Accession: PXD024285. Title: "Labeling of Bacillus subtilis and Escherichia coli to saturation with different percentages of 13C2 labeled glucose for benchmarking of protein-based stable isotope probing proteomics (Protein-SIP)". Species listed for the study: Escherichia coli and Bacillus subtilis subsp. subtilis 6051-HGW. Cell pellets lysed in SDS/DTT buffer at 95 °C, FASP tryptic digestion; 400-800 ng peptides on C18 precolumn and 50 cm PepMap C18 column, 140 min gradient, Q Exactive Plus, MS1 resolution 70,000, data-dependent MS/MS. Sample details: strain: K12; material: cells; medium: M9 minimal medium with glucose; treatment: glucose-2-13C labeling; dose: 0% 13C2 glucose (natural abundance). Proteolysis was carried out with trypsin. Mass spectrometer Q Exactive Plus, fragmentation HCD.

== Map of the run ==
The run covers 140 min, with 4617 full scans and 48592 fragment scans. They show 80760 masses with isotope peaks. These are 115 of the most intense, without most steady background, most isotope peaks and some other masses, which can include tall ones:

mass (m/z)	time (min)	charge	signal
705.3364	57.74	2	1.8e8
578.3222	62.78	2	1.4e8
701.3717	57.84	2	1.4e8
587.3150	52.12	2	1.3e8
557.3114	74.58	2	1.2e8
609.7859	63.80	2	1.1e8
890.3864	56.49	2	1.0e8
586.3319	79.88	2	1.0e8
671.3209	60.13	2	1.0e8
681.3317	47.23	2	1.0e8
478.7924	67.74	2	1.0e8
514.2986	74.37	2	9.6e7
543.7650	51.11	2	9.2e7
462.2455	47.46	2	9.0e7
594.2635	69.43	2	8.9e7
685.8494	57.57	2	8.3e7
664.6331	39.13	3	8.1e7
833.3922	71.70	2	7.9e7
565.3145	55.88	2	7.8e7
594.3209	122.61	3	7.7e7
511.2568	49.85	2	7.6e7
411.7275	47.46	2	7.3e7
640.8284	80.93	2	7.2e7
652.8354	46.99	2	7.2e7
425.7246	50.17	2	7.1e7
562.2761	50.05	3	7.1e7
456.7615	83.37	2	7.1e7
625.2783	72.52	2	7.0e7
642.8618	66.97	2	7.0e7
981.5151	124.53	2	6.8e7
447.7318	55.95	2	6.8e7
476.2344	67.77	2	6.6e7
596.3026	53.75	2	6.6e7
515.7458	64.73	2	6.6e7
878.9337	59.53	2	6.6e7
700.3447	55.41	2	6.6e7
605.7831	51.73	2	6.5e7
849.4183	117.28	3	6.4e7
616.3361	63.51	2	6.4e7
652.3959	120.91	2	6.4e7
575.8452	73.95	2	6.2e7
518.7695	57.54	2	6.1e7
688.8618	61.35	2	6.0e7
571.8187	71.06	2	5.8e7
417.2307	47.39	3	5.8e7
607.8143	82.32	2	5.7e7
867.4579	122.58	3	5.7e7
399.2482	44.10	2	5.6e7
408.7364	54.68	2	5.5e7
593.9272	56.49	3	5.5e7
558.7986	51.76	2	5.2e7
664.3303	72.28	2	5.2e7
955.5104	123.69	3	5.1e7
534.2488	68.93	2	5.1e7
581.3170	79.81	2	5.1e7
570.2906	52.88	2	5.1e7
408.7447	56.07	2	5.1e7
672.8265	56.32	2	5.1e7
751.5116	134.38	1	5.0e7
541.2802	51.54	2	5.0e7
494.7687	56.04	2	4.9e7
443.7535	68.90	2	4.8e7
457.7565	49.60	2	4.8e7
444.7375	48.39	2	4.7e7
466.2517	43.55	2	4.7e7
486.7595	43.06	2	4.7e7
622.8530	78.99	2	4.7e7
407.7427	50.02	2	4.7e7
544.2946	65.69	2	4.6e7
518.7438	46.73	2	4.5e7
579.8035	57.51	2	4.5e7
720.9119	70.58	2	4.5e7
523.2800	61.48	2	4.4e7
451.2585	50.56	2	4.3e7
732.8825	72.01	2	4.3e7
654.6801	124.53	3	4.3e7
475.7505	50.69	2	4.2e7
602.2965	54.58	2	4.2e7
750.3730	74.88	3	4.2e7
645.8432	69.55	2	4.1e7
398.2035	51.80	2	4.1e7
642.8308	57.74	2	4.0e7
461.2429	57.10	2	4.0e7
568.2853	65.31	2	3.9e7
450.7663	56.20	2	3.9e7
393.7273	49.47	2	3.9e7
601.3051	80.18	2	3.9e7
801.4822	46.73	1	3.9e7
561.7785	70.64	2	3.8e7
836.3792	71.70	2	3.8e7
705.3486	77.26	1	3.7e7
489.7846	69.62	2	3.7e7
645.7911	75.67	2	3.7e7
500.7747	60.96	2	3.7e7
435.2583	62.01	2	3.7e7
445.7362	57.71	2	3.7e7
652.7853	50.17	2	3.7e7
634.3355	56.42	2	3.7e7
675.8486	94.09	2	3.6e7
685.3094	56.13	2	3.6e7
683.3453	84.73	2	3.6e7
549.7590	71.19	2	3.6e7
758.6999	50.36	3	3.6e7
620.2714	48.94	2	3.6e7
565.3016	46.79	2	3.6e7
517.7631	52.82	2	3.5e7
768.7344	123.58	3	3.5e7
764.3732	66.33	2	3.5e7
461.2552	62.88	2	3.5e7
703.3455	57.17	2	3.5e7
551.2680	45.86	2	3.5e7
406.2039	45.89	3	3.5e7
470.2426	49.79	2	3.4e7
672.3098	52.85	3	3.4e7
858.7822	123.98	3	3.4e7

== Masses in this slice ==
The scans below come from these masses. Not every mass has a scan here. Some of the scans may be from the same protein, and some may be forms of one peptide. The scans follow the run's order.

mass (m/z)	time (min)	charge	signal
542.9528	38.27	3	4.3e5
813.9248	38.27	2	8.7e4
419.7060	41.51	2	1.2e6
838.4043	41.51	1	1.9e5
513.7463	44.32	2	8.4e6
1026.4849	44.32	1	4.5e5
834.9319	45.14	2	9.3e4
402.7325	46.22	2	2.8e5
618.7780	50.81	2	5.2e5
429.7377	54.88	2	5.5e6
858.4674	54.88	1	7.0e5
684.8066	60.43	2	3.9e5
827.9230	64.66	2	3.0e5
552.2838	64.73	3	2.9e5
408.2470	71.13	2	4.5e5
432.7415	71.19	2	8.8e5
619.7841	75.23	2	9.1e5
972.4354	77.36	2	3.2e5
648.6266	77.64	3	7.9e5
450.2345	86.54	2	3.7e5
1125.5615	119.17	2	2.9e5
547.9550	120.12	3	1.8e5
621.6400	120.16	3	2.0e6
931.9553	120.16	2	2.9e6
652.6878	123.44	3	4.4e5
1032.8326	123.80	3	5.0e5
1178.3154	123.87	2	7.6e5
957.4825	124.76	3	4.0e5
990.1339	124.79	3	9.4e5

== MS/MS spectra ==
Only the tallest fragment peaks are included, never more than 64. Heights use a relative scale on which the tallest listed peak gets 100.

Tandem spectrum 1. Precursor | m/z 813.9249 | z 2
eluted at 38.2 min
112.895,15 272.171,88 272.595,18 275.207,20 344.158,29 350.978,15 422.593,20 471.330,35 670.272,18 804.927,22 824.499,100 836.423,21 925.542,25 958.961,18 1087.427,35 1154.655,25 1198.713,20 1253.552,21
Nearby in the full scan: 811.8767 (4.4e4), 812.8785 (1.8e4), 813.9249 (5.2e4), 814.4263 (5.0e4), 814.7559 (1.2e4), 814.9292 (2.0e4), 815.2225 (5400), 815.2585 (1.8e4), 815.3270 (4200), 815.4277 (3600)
Annotated peaks:
275.207  y2
471.330  y4
824.499  y7
925.542  y8
1154.655  y10
344.158  b4
804.927  prec-H2O^2
Best hit: SANAETQTPQQPVKK [0.99]

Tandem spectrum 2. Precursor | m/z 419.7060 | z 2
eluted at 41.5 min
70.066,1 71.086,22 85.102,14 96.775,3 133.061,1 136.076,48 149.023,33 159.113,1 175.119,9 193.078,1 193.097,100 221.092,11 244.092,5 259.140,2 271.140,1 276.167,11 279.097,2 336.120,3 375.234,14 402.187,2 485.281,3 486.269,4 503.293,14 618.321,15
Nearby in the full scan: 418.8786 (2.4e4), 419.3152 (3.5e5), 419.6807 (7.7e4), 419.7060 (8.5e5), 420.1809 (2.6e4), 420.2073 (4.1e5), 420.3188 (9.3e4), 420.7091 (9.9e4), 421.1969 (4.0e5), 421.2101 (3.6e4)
Annotated peaks:
175.119  y1
276.167  y2
375.234  y3
503.293  y4
618.321  y5
221.092  b2
336.120  b3
259.140  y2-NH3
485.281  y4-H2O
486.269  y4-NH3
193.097  a2
244.092  internal DQ
279.097  internal YD
136.076  immonium Y
Best hit: GYDQVTR [0.99]

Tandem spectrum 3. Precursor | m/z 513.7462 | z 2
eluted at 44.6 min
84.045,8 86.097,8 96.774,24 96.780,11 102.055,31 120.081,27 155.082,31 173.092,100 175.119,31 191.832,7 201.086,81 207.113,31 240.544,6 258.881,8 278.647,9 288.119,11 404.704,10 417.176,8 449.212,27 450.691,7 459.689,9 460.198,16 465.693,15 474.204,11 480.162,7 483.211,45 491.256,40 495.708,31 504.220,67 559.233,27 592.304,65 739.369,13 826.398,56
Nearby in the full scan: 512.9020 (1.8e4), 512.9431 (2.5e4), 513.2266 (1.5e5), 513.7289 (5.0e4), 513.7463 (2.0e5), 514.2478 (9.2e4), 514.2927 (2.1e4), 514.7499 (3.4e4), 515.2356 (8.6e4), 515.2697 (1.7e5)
Annotated peaks:
175.119  y1
491.256  y4
592.304  y5
739.369  y6
826.398  y7
201.086  b2
288.119  b3
404.704  y7-H2O^2
417.176  b4-H2O
173.092  a2
84.045  immonium E-H2O
102.055  immonium E
120.081  immonium F
Best hit: AESFTTTNR [0.99]

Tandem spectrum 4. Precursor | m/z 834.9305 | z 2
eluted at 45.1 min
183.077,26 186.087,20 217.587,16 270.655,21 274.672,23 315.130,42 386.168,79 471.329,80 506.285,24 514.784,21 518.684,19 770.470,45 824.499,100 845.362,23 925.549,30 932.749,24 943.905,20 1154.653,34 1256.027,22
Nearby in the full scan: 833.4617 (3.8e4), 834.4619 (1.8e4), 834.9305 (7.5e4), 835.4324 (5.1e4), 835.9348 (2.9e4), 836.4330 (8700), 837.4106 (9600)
Relative to scan 1, the neutral mass is about 42.01 Da heavier. The peaks in common include scan 1's y4, y7, y8 and y10. Moved by the same mass: scan 1's b4 to 386.168.
Annotated peaks:
471.329  y4
824.499  y7
925.549  y8
1154.653  y10
315.130  b3
386.168  b4
845.362  b8
183.077  b2-H2O
186.087  internal AN
Best hit: [+42.0106]-SANAETQTPQQPVKK [0.90]

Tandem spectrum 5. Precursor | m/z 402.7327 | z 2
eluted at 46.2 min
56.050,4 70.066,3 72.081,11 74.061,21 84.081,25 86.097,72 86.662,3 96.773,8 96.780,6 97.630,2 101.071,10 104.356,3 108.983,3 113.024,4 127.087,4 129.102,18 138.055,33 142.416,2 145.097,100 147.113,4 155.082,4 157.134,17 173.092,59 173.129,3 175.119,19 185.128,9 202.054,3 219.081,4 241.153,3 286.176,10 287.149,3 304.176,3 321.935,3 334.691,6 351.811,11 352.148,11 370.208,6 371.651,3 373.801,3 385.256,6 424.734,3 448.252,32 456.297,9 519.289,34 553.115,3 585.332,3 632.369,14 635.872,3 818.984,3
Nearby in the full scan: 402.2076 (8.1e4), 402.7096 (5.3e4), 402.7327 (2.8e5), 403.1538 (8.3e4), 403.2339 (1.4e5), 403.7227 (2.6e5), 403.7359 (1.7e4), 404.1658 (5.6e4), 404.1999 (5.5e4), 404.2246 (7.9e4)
Annotated peaks:
175.119  y1
448.252  y4
519.289  y5
632.369  y6
173.092  b2
286.176  b3
155.082  b2-H2O
74.061  a1
145.097  a2
157.134  internal AL-CO
185.128  internal AL
72.081  immonium V
86.097  immonium L/I
Best hit: TALASSVR [0.95]

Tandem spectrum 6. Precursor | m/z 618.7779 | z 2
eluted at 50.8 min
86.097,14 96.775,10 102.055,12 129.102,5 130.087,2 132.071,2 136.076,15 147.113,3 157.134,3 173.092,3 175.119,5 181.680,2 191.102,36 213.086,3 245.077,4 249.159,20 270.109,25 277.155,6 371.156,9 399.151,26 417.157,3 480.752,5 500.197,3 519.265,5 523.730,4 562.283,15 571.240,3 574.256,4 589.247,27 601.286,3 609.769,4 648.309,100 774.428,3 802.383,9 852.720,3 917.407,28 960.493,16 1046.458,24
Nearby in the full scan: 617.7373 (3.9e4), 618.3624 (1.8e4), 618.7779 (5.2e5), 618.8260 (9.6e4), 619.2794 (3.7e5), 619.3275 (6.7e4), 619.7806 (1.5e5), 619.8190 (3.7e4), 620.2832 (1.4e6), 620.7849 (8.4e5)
Annotated peaks:
191.102  y2
589.247  y6
519.265  b5
648.309  b6
802.383  b8
917.407  b9
1046.458  b10
523.730  b10^2
574.256  b11^2
173.092  y2-H2O
417.157  y4-H2O
571.240  y6-H2O
609.769  prec-H2O^2
245.077  internal DE
270.109  internal PGD
399.151  internal EPGD
500.197  internal PGDET
102.055  immonium E
Best hit: RFGGTEPGDETA [0.99]

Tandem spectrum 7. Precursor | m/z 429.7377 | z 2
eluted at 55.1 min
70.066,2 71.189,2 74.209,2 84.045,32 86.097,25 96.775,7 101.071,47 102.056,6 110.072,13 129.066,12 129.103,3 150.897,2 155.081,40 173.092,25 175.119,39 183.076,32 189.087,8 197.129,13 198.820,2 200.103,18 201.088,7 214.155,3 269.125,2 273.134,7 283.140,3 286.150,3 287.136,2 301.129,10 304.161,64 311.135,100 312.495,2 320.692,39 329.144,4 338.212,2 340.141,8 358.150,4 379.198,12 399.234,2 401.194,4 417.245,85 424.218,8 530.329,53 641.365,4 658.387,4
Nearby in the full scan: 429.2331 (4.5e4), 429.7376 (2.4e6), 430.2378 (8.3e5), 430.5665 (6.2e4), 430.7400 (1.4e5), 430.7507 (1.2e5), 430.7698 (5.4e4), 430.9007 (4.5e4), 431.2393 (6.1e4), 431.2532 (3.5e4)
Annotated peaks:
175.119  y1
304.161  y2
417.245  y3
530.329  y4
658.387  y5
201.088  b2
329.144  b3
286.150  y2-H2O
287.136  y2-NH3
399.234  y3-H2O
641.365  y5-NH3
320.692  y5-H2O^2
183.076  b2-H2O
311.135  b3-H2O
424.218  b4-H2O
102.056  a1
173.092  a2
200.103  internal AQ
84.045  immonium E-H2O
86.097  immonium L/I
101.071  immonium Q
Best hit: EAQLLER [0.99]

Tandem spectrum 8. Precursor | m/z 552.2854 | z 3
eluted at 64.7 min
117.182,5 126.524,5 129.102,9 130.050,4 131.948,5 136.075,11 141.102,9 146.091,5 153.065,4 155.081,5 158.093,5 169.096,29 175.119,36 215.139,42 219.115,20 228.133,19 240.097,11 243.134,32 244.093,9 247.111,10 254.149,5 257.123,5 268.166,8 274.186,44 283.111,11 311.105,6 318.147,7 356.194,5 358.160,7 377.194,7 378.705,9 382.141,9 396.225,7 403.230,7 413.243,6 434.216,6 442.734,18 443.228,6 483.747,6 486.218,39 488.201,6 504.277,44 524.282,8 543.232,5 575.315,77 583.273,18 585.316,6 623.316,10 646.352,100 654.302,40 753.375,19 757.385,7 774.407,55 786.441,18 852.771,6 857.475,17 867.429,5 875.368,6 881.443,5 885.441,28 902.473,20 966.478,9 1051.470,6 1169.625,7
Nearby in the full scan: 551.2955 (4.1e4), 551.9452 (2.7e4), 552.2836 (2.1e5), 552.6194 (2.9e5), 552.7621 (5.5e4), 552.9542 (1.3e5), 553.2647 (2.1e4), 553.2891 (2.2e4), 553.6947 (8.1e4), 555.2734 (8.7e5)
Annotated peaks:
175.119  y1
274.186  y2
403.230  y3
504.277  y4
575.315  y5
646.352  y6
774.407  y7
902.473  y8
1169.625  y11
585.316  y11^2
243.134  b2
358.160  b3
486.218  b4
583.273  b5
654.302  b6
753.375  b7
881.443  b8
158.093  y1-NH3
757.385  y7-NH3
378.705  y7-H2O^2
885.441  y8-NH3
442.734  y8-H2O^2
443.228  y8-NH3^2
215.139  a2
141.102  internal PA-CO
169.096  internal PA
228.133  internal VQ
244.093  internal DQ
257.123  internal QQ
268.166  internal PAV
356.194  internal VQQ
396.225  internal QPAV
524.282  internal PAVQQ
Best hit: LEDQPAVQQAATEVR [0.99]

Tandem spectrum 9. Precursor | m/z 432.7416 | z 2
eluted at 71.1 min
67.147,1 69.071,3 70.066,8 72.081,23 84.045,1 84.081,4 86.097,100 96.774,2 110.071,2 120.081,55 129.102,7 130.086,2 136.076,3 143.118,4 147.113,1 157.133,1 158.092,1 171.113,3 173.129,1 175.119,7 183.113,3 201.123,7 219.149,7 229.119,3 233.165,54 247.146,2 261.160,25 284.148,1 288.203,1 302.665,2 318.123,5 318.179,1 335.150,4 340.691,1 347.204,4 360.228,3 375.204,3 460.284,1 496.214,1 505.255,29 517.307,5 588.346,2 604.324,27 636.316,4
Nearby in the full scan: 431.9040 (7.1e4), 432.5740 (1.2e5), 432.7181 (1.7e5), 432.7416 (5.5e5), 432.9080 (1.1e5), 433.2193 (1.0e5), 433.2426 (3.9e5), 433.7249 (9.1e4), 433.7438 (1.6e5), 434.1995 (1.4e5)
Annotated peaks:
175.119  y1
335.150  y2
505.255  y4
604.324  y5
302.665  y5^2
261.160  b2
360.228  b3
158.092  y1-NH3
318.123  y2-NH3
233.165  a2
143.118  internal VA-CO
171.113  internal VA
219.149  internal FV-CO
247.146  internal FV
318.179  internal FVA
72.081  immonium V
86.097  immonium L/I
120.081  immonium F
Best hit: LFVAVC[+57.0215]R [0.65]

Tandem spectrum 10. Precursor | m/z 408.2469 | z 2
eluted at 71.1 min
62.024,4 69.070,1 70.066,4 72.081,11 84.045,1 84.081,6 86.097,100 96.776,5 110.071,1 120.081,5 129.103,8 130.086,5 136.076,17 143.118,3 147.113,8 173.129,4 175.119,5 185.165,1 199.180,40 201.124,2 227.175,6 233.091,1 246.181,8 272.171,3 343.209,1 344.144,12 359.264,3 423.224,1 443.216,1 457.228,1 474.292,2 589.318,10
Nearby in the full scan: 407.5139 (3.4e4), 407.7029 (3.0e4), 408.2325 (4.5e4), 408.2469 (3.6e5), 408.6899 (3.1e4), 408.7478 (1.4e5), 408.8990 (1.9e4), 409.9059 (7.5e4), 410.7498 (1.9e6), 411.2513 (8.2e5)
Annotated peaks:
147.113  y1
246.181  y2
359.264  y3
474.292  y4
589.318  y5
227.175  b2
457.228  b4
129.103  y1-H2O
130.086  y1-NH3
199.180  a2
344.144  internal IDD
443.216  internal DDIV
72.081  immonium V
84.081  immonium K-NH3
86.097  immonium L/I
Best hit: LIDDIVK [0.99]

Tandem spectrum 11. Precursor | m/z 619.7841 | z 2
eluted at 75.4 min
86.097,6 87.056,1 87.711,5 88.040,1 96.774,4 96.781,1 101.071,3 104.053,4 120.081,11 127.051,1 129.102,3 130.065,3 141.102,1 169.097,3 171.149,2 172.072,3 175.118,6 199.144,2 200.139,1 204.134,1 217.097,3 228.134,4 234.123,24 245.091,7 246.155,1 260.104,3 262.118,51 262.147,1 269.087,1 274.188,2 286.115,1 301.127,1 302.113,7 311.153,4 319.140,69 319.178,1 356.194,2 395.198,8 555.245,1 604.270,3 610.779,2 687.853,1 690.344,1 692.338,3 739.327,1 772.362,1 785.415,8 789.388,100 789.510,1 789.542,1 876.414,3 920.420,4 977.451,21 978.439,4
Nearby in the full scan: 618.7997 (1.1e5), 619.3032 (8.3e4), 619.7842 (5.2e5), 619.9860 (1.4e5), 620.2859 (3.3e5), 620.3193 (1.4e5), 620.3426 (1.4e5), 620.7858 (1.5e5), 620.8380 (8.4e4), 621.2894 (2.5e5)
Annotated peaks:
175.118  y1
395.198  y3
311.153  y5^2
692.338  y6
789.388  y7
920.420  y8
977.451  y9
262.118  b2
319.140  b3
604.270  y5-NH3
772.362  y7-NH3
245.091  b2-NH3
301.127  b3-H2O
302.113  b3-NH3
87.056  a1
234.123  a2
610.779  prec-H2O^2
141.102  internal PA-CO
169.097  internal PA
104.053  immonium M
120.081  immonium F
Best hit: NFGMPAPEGYR [0.99]

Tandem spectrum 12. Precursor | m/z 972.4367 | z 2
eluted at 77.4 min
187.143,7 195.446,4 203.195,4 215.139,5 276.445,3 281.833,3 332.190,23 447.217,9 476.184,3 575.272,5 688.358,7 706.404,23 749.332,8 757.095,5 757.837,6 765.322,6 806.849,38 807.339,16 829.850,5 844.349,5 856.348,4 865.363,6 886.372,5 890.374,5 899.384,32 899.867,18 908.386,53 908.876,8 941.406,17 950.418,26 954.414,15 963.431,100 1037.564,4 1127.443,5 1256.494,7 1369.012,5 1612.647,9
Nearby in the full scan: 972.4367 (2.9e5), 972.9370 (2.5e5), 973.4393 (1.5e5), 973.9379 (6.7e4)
Annotated peaks:
332.190  y3
447.217  y4
575.272  y5
688.358  y6
829.850  y14^2
865.363  y15^2
215.139  b2
1127.443  b10
1256.494  b11
1612.647  b14
856.348  y15-H2O^2
187.143  a2
963.431  prec-H2O^2
Best hit: TLAEGQNVEFEIQDGQK, carrying a calcium ion in place of two protons (+37.947 Da) at an undetermined site [0.40]

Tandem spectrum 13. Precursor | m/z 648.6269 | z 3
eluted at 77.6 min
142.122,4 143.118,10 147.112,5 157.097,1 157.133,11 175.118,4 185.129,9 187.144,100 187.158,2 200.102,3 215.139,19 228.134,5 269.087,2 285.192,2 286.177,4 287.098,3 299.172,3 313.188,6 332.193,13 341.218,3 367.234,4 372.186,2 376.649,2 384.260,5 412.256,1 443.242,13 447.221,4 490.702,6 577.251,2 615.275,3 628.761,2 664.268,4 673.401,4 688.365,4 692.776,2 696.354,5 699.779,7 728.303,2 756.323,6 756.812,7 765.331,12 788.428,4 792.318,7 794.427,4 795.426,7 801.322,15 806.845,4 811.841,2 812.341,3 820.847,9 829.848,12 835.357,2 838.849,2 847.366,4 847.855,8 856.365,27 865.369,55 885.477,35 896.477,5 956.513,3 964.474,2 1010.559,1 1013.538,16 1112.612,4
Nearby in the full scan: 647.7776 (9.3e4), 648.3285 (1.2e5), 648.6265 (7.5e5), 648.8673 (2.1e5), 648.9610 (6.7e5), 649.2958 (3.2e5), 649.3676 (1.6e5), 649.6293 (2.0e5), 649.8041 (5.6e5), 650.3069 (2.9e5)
Annotated peaks:
147.112  y1
332.193  y3
447.221  y4
688.365  y6
964.474  y8
829.848  y14^2
865.369  y15^2
577.251  y15^3
215.139  b2
286.177  b3
820.847  y14-H2O^2
856.365  y15-H2O^2
187.144  a2
157.133  internal LA-CO
185.129  internal LA
Best hit: TLAEGQNVEFEIQDGQK and a calcium ion in place of two protons (+37.947 Da), position not fixed by the fragments [0.40]

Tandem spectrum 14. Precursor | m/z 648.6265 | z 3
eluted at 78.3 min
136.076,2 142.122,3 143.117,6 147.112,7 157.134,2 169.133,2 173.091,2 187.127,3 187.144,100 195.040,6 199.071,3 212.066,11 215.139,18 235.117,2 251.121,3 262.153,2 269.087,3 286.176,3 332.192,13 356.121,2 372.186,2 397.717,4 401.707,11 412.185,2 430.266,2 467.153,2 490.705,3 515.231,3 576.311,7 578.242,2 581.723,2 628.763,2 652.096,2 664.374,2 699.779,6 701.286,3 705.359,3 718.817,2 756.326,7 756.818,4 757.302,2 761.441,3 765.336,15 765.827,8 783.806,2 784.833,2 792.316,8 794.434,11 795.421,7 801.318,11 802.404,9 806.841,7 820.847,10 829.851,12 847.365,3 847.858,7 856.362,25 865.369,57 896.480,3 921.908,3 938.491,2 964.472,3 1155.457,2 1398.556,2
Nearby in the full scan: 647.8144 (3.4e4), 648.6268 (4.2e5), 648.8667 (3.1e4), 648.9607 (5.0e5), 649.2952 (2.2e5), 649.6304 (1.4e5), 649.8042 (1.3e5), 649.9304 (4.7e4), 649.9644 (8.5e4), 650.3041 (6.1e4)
Annotated peaks:
147.112  y1
332.192  y3
964.472  y8
765.336  y13^2
829.851  y14^2
865.369  y15^2
921.908  y16^2
215.139  b2
286.176  b3
756.326  y13-H2O^2
756.818  y13-NH3^2
820.847  y14-H2O^2
856.362  y15-H2O^2
187.144  a2
Best hit: TLAEGQNVEFEIQDGQK, carrying a calcium ion in place of two protons (+37.947 Da) at an undetermined site [0.40]

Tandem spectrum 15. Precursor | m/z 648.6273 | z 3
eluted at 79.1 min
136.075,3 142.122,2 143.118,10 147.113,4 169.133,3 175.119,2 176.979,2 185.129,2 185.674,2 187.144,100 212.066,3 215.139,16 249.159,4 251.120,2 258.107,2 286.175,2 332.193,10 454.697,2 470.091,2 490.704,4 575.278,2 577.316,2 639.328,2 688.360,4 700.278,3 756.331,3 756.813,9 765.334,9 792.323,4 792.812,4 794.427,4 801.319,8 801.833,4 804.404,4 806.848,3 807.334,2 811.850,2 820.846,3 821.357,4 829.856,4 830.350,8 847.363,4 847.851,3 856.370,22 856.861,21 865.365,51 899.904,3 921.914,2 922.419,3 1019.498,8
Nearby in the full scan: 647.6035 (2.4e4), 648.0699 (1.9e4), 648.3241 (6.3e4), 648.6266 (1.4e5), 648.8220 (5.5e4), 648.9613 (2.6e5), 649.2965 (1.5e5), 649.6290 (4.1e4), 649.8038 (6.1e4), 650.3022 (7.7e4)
Annotated peaks:
147.113  y1
332.193  y3
575.278  y5
688.360  y6
765.334  y13^2
829.856  y14^2
865.365  y15^2
921.914  y16^2
215.139  b2
286.175  b3
756.331  y13-H2O^2
756.813  y13-NH3^2
820.846  y14-H2O^2
856.370  y15-H2O^2
856.861  y15-NH3^2
187.144  a2
185.129  internal LA
258.107  internal AEG
922.419  y16^2+i
Best hit: TLAEGQNVEFEIQDGQK plus a calcium ion in place of two protons (+37.947 Da), site not determined [0.90]

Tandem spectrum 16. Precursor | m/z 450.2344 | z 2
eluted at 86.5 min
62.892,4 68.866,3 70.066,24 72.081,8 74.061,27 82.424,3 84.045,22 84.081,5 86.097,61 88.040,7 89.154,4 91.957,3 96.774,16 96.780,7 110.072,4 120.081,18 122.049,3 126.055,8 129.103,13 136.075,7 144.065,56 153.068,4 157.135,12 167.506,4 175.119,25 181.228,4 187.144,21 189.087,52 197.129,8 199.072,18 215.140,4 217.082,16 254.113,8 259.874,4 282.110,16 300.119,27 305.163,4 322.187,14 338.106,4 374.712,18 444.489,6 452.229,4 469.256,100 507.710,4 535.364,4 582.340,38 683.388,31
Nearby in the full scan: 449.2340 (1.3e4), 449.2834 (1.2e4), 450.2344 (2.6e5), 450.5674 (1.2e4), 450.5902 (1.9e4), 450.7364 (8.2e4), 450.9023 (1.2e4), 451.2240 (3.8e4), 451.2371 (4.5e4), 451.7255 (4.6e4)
Annotated peaks:
175.119  y1
322.187  y2
469.256  y3
582.340  y4
683.388  y5
217.082  b2
305.163  y2-NH3
452.229  y3-NH3
199.072  b2-H2O
300.119  b3-H2O
88.040  a1
189.087  a2
187.144  internal TI-CO
197.129  internal TI-H2O
215.140  internal TI
74.061  immonium T
86.097  immonium L/I
120.081  immonium F
Best hit: DTTIFFR [0.99]

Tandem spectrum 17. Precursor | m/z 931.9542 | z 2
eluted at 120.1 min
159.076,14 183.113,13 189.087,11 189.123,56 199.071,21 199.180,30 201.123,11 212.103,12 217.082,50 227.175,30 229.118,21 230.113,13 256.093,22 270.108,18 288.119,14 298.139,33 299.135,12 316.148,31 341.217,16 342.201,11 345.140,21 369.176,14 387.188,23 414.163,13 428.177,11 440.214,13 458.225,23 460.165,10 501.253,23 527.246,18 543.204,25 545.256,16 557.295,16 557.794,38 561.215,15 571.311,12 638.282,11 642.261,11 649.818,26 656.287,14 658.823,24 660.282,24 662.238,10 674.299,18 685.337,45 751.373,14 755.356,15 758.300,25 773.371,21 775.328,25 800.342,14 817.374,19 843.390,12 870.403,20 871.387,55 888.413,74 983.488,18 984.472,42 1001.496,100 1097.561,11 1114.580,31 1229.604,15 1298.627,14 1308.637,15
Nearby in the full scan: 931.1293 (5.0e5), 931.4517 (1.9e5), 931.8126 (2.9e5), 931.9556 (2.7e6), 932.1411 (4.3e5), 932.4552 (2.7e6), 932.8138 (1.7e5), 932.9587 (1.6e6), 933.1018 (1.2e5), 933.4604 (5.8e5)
Annotated peaks:
189.123  y2
227.175  b2
341.217  b3
557.295  b5
817.374  b7
888.413  b8
1001.496  b9
1114.580  b10
1229.604  b11
387.188  y4-H2O
458.225  y5-H2O
800.342  b7-NH3
870.403  b8-H2O
871.387  b8-NH3
983.488  b9-H2O
984.472  b9-NH3
1097.561  b10-NH3
1298.627  b12-H2O
199.180  a2
159.076  internal SA
189.087  internal SE-CO
199.071  internal SE-H2O
201.123  internal LD-CO
212.103  internal SAA-H2O
217.082  internal SE
229.118  internal LD
230.113  internal SAA
270.108  internal ASE-H2O
288.119  internal ASE
298.139  internal LDS-H2O
316.148  internal LDS
342.201  internal LLD
345.140  internal DSAA
460.165  internal NSEE
Best hit: LLNSEEMALLDSAASEVA [0.99]

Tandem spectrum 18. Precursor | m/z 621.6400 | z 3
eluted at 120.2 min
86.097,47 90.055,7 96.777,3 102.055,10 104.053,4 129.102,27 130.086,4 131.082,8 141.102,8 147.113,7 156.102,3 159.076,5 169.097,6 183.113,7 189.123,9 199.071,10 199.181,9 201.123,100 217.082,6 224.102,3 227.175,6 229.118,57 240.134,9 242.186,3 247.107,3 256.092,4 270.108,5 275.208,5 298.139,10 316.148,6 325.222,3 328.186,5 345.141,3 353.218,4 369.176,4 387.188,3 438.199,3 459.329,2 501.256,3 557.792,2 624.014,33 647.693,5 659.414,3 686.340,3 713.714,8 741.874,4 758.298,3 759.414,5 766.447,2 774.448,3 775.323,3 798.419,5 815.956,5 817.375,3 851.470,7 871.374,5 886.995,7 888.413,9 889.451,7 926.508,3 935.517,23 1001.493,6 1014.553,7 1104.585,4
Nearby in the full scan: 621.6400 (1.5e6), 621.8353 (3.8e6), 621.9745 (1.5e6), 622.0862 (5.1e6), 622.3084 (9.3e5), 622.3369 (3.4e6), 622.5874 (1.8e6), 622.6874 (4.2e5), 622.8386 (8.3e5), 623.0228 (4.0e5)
Same neutral mass as scan 17, at another charge and at about the same time. The peaks in common include scan 17's b2, b7, b8, b9 and y2.
Annotated peaks:
90.055  y1
189.123  y2
227.175  b2
686.340  b6
817.375  b7
888.413  b8
1001.493  b9
387.188  y4-H2O
199.181  a2
86.097  immonium L/I
102.055  immonium E
104.053  immonium M
Best hit: LLNSEEMALLDSAASEVA [0.90]

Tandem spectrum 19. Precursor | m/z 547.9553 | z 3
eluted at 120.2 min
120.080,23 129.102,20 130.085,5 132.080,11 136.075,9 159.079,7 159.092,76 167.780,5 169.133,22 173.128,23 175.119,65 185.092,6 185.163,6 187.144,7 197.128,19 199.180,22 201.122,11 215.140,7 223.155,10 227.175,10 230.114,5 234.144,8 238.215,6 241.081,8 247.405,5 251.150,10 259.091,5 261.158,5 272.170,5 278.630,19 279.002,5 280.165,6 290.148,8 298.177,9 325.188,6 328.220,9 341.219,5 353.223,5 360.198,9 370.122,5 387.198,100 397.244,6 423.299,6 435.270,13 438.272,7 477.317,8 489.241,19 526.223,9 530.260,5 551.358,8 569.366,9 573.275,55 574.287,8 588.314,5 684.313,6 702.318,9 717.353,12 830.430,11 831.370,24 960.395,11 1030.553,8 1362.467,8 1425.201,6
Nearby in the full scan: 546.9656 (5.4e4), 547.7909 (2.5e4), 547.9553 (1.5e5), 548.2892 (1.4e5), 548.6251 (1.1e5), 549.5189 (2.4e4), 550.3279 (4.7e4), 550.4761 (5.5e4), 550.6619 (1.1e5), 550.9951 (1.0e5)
Annotated peaks:
175.119  y1
290.148  y2
387.198  y3
573.275  y4
702.318  y5
831.370  y6
960.395  y7
227.175  b2
569.366  b5
278.630  y4-NH3^2
684.313  y5-H2O
438.272  b4-H2O
551.358  b5-H2O
199.180  a2
187.144  internal TL-CO
197.128  internal TL-H2O
215.140  internal TL
230.114  internal QT
241.081  internal EE-H2O
259.091  internal EE
328.220  internal TLI
159.092  immonium W
Best hit: LLQTLIEEEWPDR [0.99]

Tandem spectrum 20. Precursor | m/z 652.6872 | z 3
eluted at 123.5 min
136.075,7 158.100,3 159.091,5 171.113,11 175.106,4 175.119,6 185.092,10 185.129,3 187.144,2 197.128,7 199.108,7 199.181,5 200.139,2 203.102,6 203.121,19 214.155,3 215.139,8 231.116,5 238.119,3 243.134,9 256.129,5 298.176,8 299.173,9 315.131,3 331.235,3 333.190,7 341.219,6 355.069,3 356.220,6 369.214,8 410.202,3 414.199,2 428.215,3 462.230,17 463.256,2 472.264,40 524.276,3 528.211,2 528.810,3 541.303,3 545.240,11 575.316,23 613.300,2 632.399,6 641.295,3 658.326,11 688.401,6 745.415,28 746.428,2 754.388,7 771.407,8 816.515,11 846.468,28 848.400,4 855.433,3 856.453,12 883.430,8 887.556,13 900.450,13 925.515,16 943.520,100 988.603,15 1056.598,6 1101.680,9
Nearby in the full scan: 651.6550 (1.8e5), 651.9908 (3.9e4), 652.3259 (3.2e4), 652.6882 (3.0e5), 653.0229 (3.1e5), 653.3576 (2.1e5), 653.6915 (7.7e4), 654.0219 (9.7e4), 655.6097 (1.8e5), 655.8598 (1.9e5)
Annotated peaks:
175.119  y1
333.190  y3
462.230  y4
575.316  y5
688.401  y6
745.415  y7
846.468  y8
943.520  y9
472.264  y9^2
1056.598  y10
528.810  y10^2
231.116  b2
545.240  b5
658.326  b6
771.407  b7
900.450  b8
925.515  y9-H2O
463.256  y9-H2O^2
528.211  b5-NH3
641.295  b6-NH3
754.388  b7-NH3
883.430  b8-NH3
203.121  a2
171.113  internal GL
185.129  internal AL
199.108  internal PT
215.139  internal LE-CO
238.119  internal PTG-H2O
243.134  internal LE
256.129  internal PTG
299.173  internal NAL
315.131  internal ENA
356.220  internal LLE
369.214  internal IPTG
414.199  internal VENA
428.215  internal ENAL
Best hit: MVENALLEIPTGLIEASR [0.99]

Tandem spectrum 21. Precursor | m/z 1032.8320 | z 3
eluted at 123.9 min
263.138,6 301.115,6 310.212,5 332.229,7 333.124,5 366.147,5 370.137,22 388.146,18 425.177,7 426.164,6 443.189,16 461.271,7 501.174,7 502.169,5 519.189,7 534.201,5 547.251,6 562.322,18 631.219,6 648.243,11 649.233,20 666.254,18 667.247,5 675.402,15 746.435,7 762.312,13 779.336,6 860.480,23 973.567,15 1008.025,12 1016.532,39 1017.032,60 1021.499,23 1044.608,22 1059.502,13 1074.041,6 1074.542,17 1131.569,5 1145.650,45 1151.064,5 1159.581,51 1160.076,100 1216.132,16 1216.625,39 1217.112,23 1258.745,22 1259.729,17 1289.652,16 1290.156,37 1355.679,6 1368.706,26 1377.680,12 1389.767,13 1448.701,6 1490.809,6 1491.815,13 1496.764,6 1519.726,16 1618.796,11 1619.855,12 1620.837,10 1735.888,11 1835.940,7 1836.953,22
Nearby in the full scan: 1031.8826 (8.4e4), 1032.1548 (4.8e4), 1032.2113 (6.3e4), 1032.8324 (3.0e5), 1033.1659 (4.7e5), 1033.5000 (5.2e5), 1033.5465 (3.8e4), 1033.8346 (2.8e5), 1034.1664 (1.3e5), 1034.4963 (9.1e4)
Annotated peaks:
332.229  y3
461.271  y4
562.322  y5
675.402  y6
746.435  y7
860.480  y8
973.567  y9
1044.608  y10
1145.650  y11
1258.745  y12
1389.767  y13
1490.809  y14
1619.855  y15
1835.940  y17
1016.532  y19^2
1074.041  y20^2
1159.581  y22^2
1216.132  y23^2
1289.652  y24^2
301.115  b3
388.146  b4
519.189  b5
666.254  b6
779.336  b7
1008.025  y19-NH3^2
1151.064  y22-NH3^2
370.137  b4-H2O
501.174  b5-H2O
648.243  b6-H2O
649.233  b6-NH3
762.312  b7-NH3
333.124  internal NSM
366.147  internal SMF
1017.032  y19^2+i
1160.076  y22^2+i
1216.625  y23^2+i
1290.156  y24^2+i
Best hit: ADNSMFIGNDPVTDETMITALNALTEGKK [0.99]

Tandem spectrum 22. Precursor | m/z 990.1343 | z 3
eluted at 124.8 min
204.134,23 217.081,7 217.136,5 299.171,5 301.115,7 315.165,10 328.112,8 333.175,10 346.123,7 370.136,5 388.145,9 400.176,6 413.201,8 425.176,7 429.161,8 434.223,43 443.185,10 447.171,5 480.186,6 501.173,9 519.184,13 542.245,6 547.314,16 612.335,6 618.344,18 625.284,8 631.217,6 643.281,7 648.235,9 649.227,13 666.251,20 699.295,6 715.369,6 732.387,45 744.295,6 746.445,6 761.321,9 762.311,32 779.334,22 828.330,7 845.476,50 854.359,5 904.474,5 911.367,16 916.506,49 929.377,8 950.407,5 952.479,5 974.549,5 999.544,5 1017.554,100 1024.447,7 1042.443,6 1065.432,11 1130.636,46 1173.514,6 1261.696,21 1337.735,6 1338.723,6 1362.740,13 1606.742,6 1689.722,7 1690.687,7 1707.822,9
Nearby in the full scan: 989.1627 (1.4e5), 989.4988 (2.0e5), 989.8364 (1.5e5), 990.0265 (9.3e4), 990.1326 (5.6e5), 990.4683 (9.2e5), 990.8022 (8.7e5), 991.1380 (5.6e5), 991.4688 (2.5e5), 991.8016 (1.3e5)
Compared with scan 21, this peptide measures about 128.09 Da lighter. The peaks in common include scan 21's b3, b4, b5, b6 and b7. Moved by the same mass: that scan's y3 to 204.134 (y2 here), y4 to 333.175 (y3 here), y5 to 434.223 (y4 here), y6 to 547.314 (y5 here), y7 to 618.344 (y6 here).
Annotated peaks:
204.134  y2
333.175  y3
434.223  y4
547.314  y5
618.344  y6
732.387  y7
845.476  y8
916.506  y9
1017.554  y10
1130.636  y11
1261.696  y12
1362.740  y13
1707.822  y16
952.479  y18^2
301.115  b3
388.145  b4
519.184  b5
666.251  b6
779.334  b7
950.407  b9
1065.432  b10
315.165  y3-H2O
715.369  y7-NH3
999.544  y10-H2O
370.136  b4-H2O
501.173  b5-H2O
648.235  b6-H2O
649.227  b6-NH3
761.321  b7-H2O
762.311  b7-NH3
1689.722  b16-H2O
1690.687  b16-NH3
217.081  internal TD
299.171  internal ALN
328.112  internal TDE-H2O
346.123  internal TDE
413.201  internal DPVT
447.171  internal TDET
480.186  internal NSMF
542.245  internal PVTDE
Best hit: ADNSMFIGNDPVTDETMITALNALTEGK [0.99]

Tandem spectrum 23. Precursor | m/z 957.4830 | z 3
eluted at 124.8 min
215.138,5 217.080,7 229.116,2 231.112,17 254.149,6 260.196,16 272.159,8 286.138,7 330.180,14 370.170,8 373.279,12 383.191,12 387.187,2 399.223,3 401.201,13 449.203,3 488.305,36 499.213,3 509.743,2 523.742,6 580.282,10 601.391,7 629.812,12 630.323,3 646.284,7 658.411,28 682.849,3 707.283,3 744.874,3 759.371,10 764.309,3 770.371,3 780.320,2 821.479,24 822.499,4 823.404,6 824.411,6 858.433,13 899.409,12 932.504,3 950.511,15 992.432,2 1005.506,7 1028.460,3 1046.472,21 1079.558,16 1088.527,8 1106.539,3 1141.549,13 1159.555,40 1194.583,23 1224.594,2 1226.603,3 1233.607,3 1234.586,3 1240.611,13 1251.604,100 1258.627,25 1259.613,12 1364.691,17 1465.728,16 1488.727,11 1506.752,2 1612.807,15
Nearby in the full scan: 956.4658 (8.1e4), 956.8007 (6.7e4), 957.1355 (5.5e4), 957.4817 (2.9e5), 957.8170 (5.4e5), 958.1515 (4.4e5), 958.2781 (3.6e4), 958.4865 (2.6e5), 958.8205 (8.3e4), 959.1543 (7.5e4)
Annotated peaks:
260.196  y2
373.279  y3
488.305  y4
601.391  y5
658.411  y6
821.479  y7
950.511  y8
1079.558  y9
1194.583  y10
1251.604  y11
1364.691  y12
682.849  y12^2
1465.728  y13
1612.807  y14
272.159  b3
401.201  b4
770.371  b8
899.409  b9
1046.472  b10
1159.555  b11
1258.627  b12
1506.752  b14
932.504  y8-H2O
1233.607  y11-H2O
1234.586  y11-NH3
1106.539  y19-NH3^2
1226.603  y22-H2O^2
254.149  b3-H2O
383.191  b4-H2O
1028.460  b10-H2O
1141.549  b11-H2O
1240.611  b12-H2O
1488.727  b14-H2O
215.138  internal TL
217.080  internal SE
229.116  internal ID
286.138  internal LGD
370.170  internal PSGQ
387.187  internal TLGD
399.223  internal GIDI
449.203  internal YGID
499.213  internal PSGQE
646.284  internal PSGQEF
Best hit: LASEPSGQEFLVFTLGDEEYGIDILK [0.99]

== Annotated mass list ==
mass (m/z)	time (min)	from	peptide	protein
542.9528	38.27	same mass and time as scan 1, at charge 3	SANAETQTPQQPVKK	emrA
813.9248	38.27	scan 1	SANAETQTPQQPVKK	emrA
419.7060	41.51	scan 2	GYDQVTR	cheW
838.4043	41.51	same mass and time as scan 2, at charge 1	GYDQVTR	cheW
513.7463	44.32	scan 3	AESFTTTNR	maoP
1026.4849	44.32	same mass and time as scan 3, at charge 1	AESFTTTNR	maoP
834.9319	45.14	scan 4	[+42.0106]-SANAETQTPQQPVKK	emrA
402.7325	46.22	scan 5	TALASSVR	emrA
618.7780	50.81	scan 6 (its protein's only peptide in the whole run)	RFGGTEPGDETA	uppS (rests on one peptide)
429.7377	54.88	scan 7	EAQLLER	maoP
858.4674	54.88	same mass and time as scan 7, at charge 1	EAQLLER	maoP
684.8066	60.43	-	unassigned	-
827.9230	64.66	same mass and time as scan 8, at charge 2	LEDQPAVQQAATEVR	emrA
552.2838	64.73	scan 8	LEDQPAVQQAATEVR	emrA
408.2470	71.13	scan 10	LIDDIVK	emrA
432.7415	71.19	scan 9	LFVAVC[+57.0215]R (uncertain)	maoP, if the peptide is right
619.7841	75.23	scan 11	NFGMPAPEGYR	accA
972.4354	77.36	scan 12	TLAEGQNVEFEIQDGQK with a calcium ion in place of two protons (+37.947 Da) (unlocalised) (only a guess)	cspC, if the peptide is right
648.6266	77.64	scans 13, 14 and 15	TLAEGQNVEFEIQDGQK, carrying a calcium ion in place of two protons (+37.947 Da) at an undetermined site	cspC
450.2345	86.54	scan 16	DTTIFFR	exbD
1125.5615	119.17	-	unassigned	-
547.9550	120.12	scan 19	LLQTLIEEEWPDR	rhlB
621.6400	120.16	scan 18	LLNSEEMALLDSAASEVA	cheW
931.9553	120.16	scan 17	LLNSEEMALLDSAASEVA	cheW
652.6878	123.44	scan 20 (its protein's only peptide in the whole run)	MVENALLEIPTGLIEASR	metI (rests on one peptide)
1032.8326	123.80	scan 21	ADNSMFIGNDPVTDETMITALNALTEGKK	exbD
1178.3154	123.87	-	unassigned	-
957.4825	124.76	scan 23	LASEPSGQEFLVFTLGDEEYGIDILK	cheW
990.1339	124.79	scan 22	ADNSMFIGNDPVTDETMITALNALTEGK	exbD

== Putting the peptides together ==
- Scans 1, 4, 5, 8 and 10: 4 peptides of Multidrug export protein EmrA (emrA, P27303). These scans cover residues 2-16, 106-113, 193-207 and 380-386 of its 390 residues.
- Scans 2, 17, 18 and 23: 3 peptides of Chemotaxis protein CheW (cheW, P0A966). These scans cover residues 10-35, 41-47 and 150-167 of its 167 residues.
- Scans 3 and 7: 2 peptides of Macrodomain Ori protein (maoP, P0ADN4). These scans cover residues 2-10 and 31-37 of its 112 residues. Scan 9 may belong here too.
- Scans 16, 21 and 22: 3 peptides of Biopolymer transport protein ExbD (exbD, P0ABV4). These scans cover residues 70-105 of its 141 residues.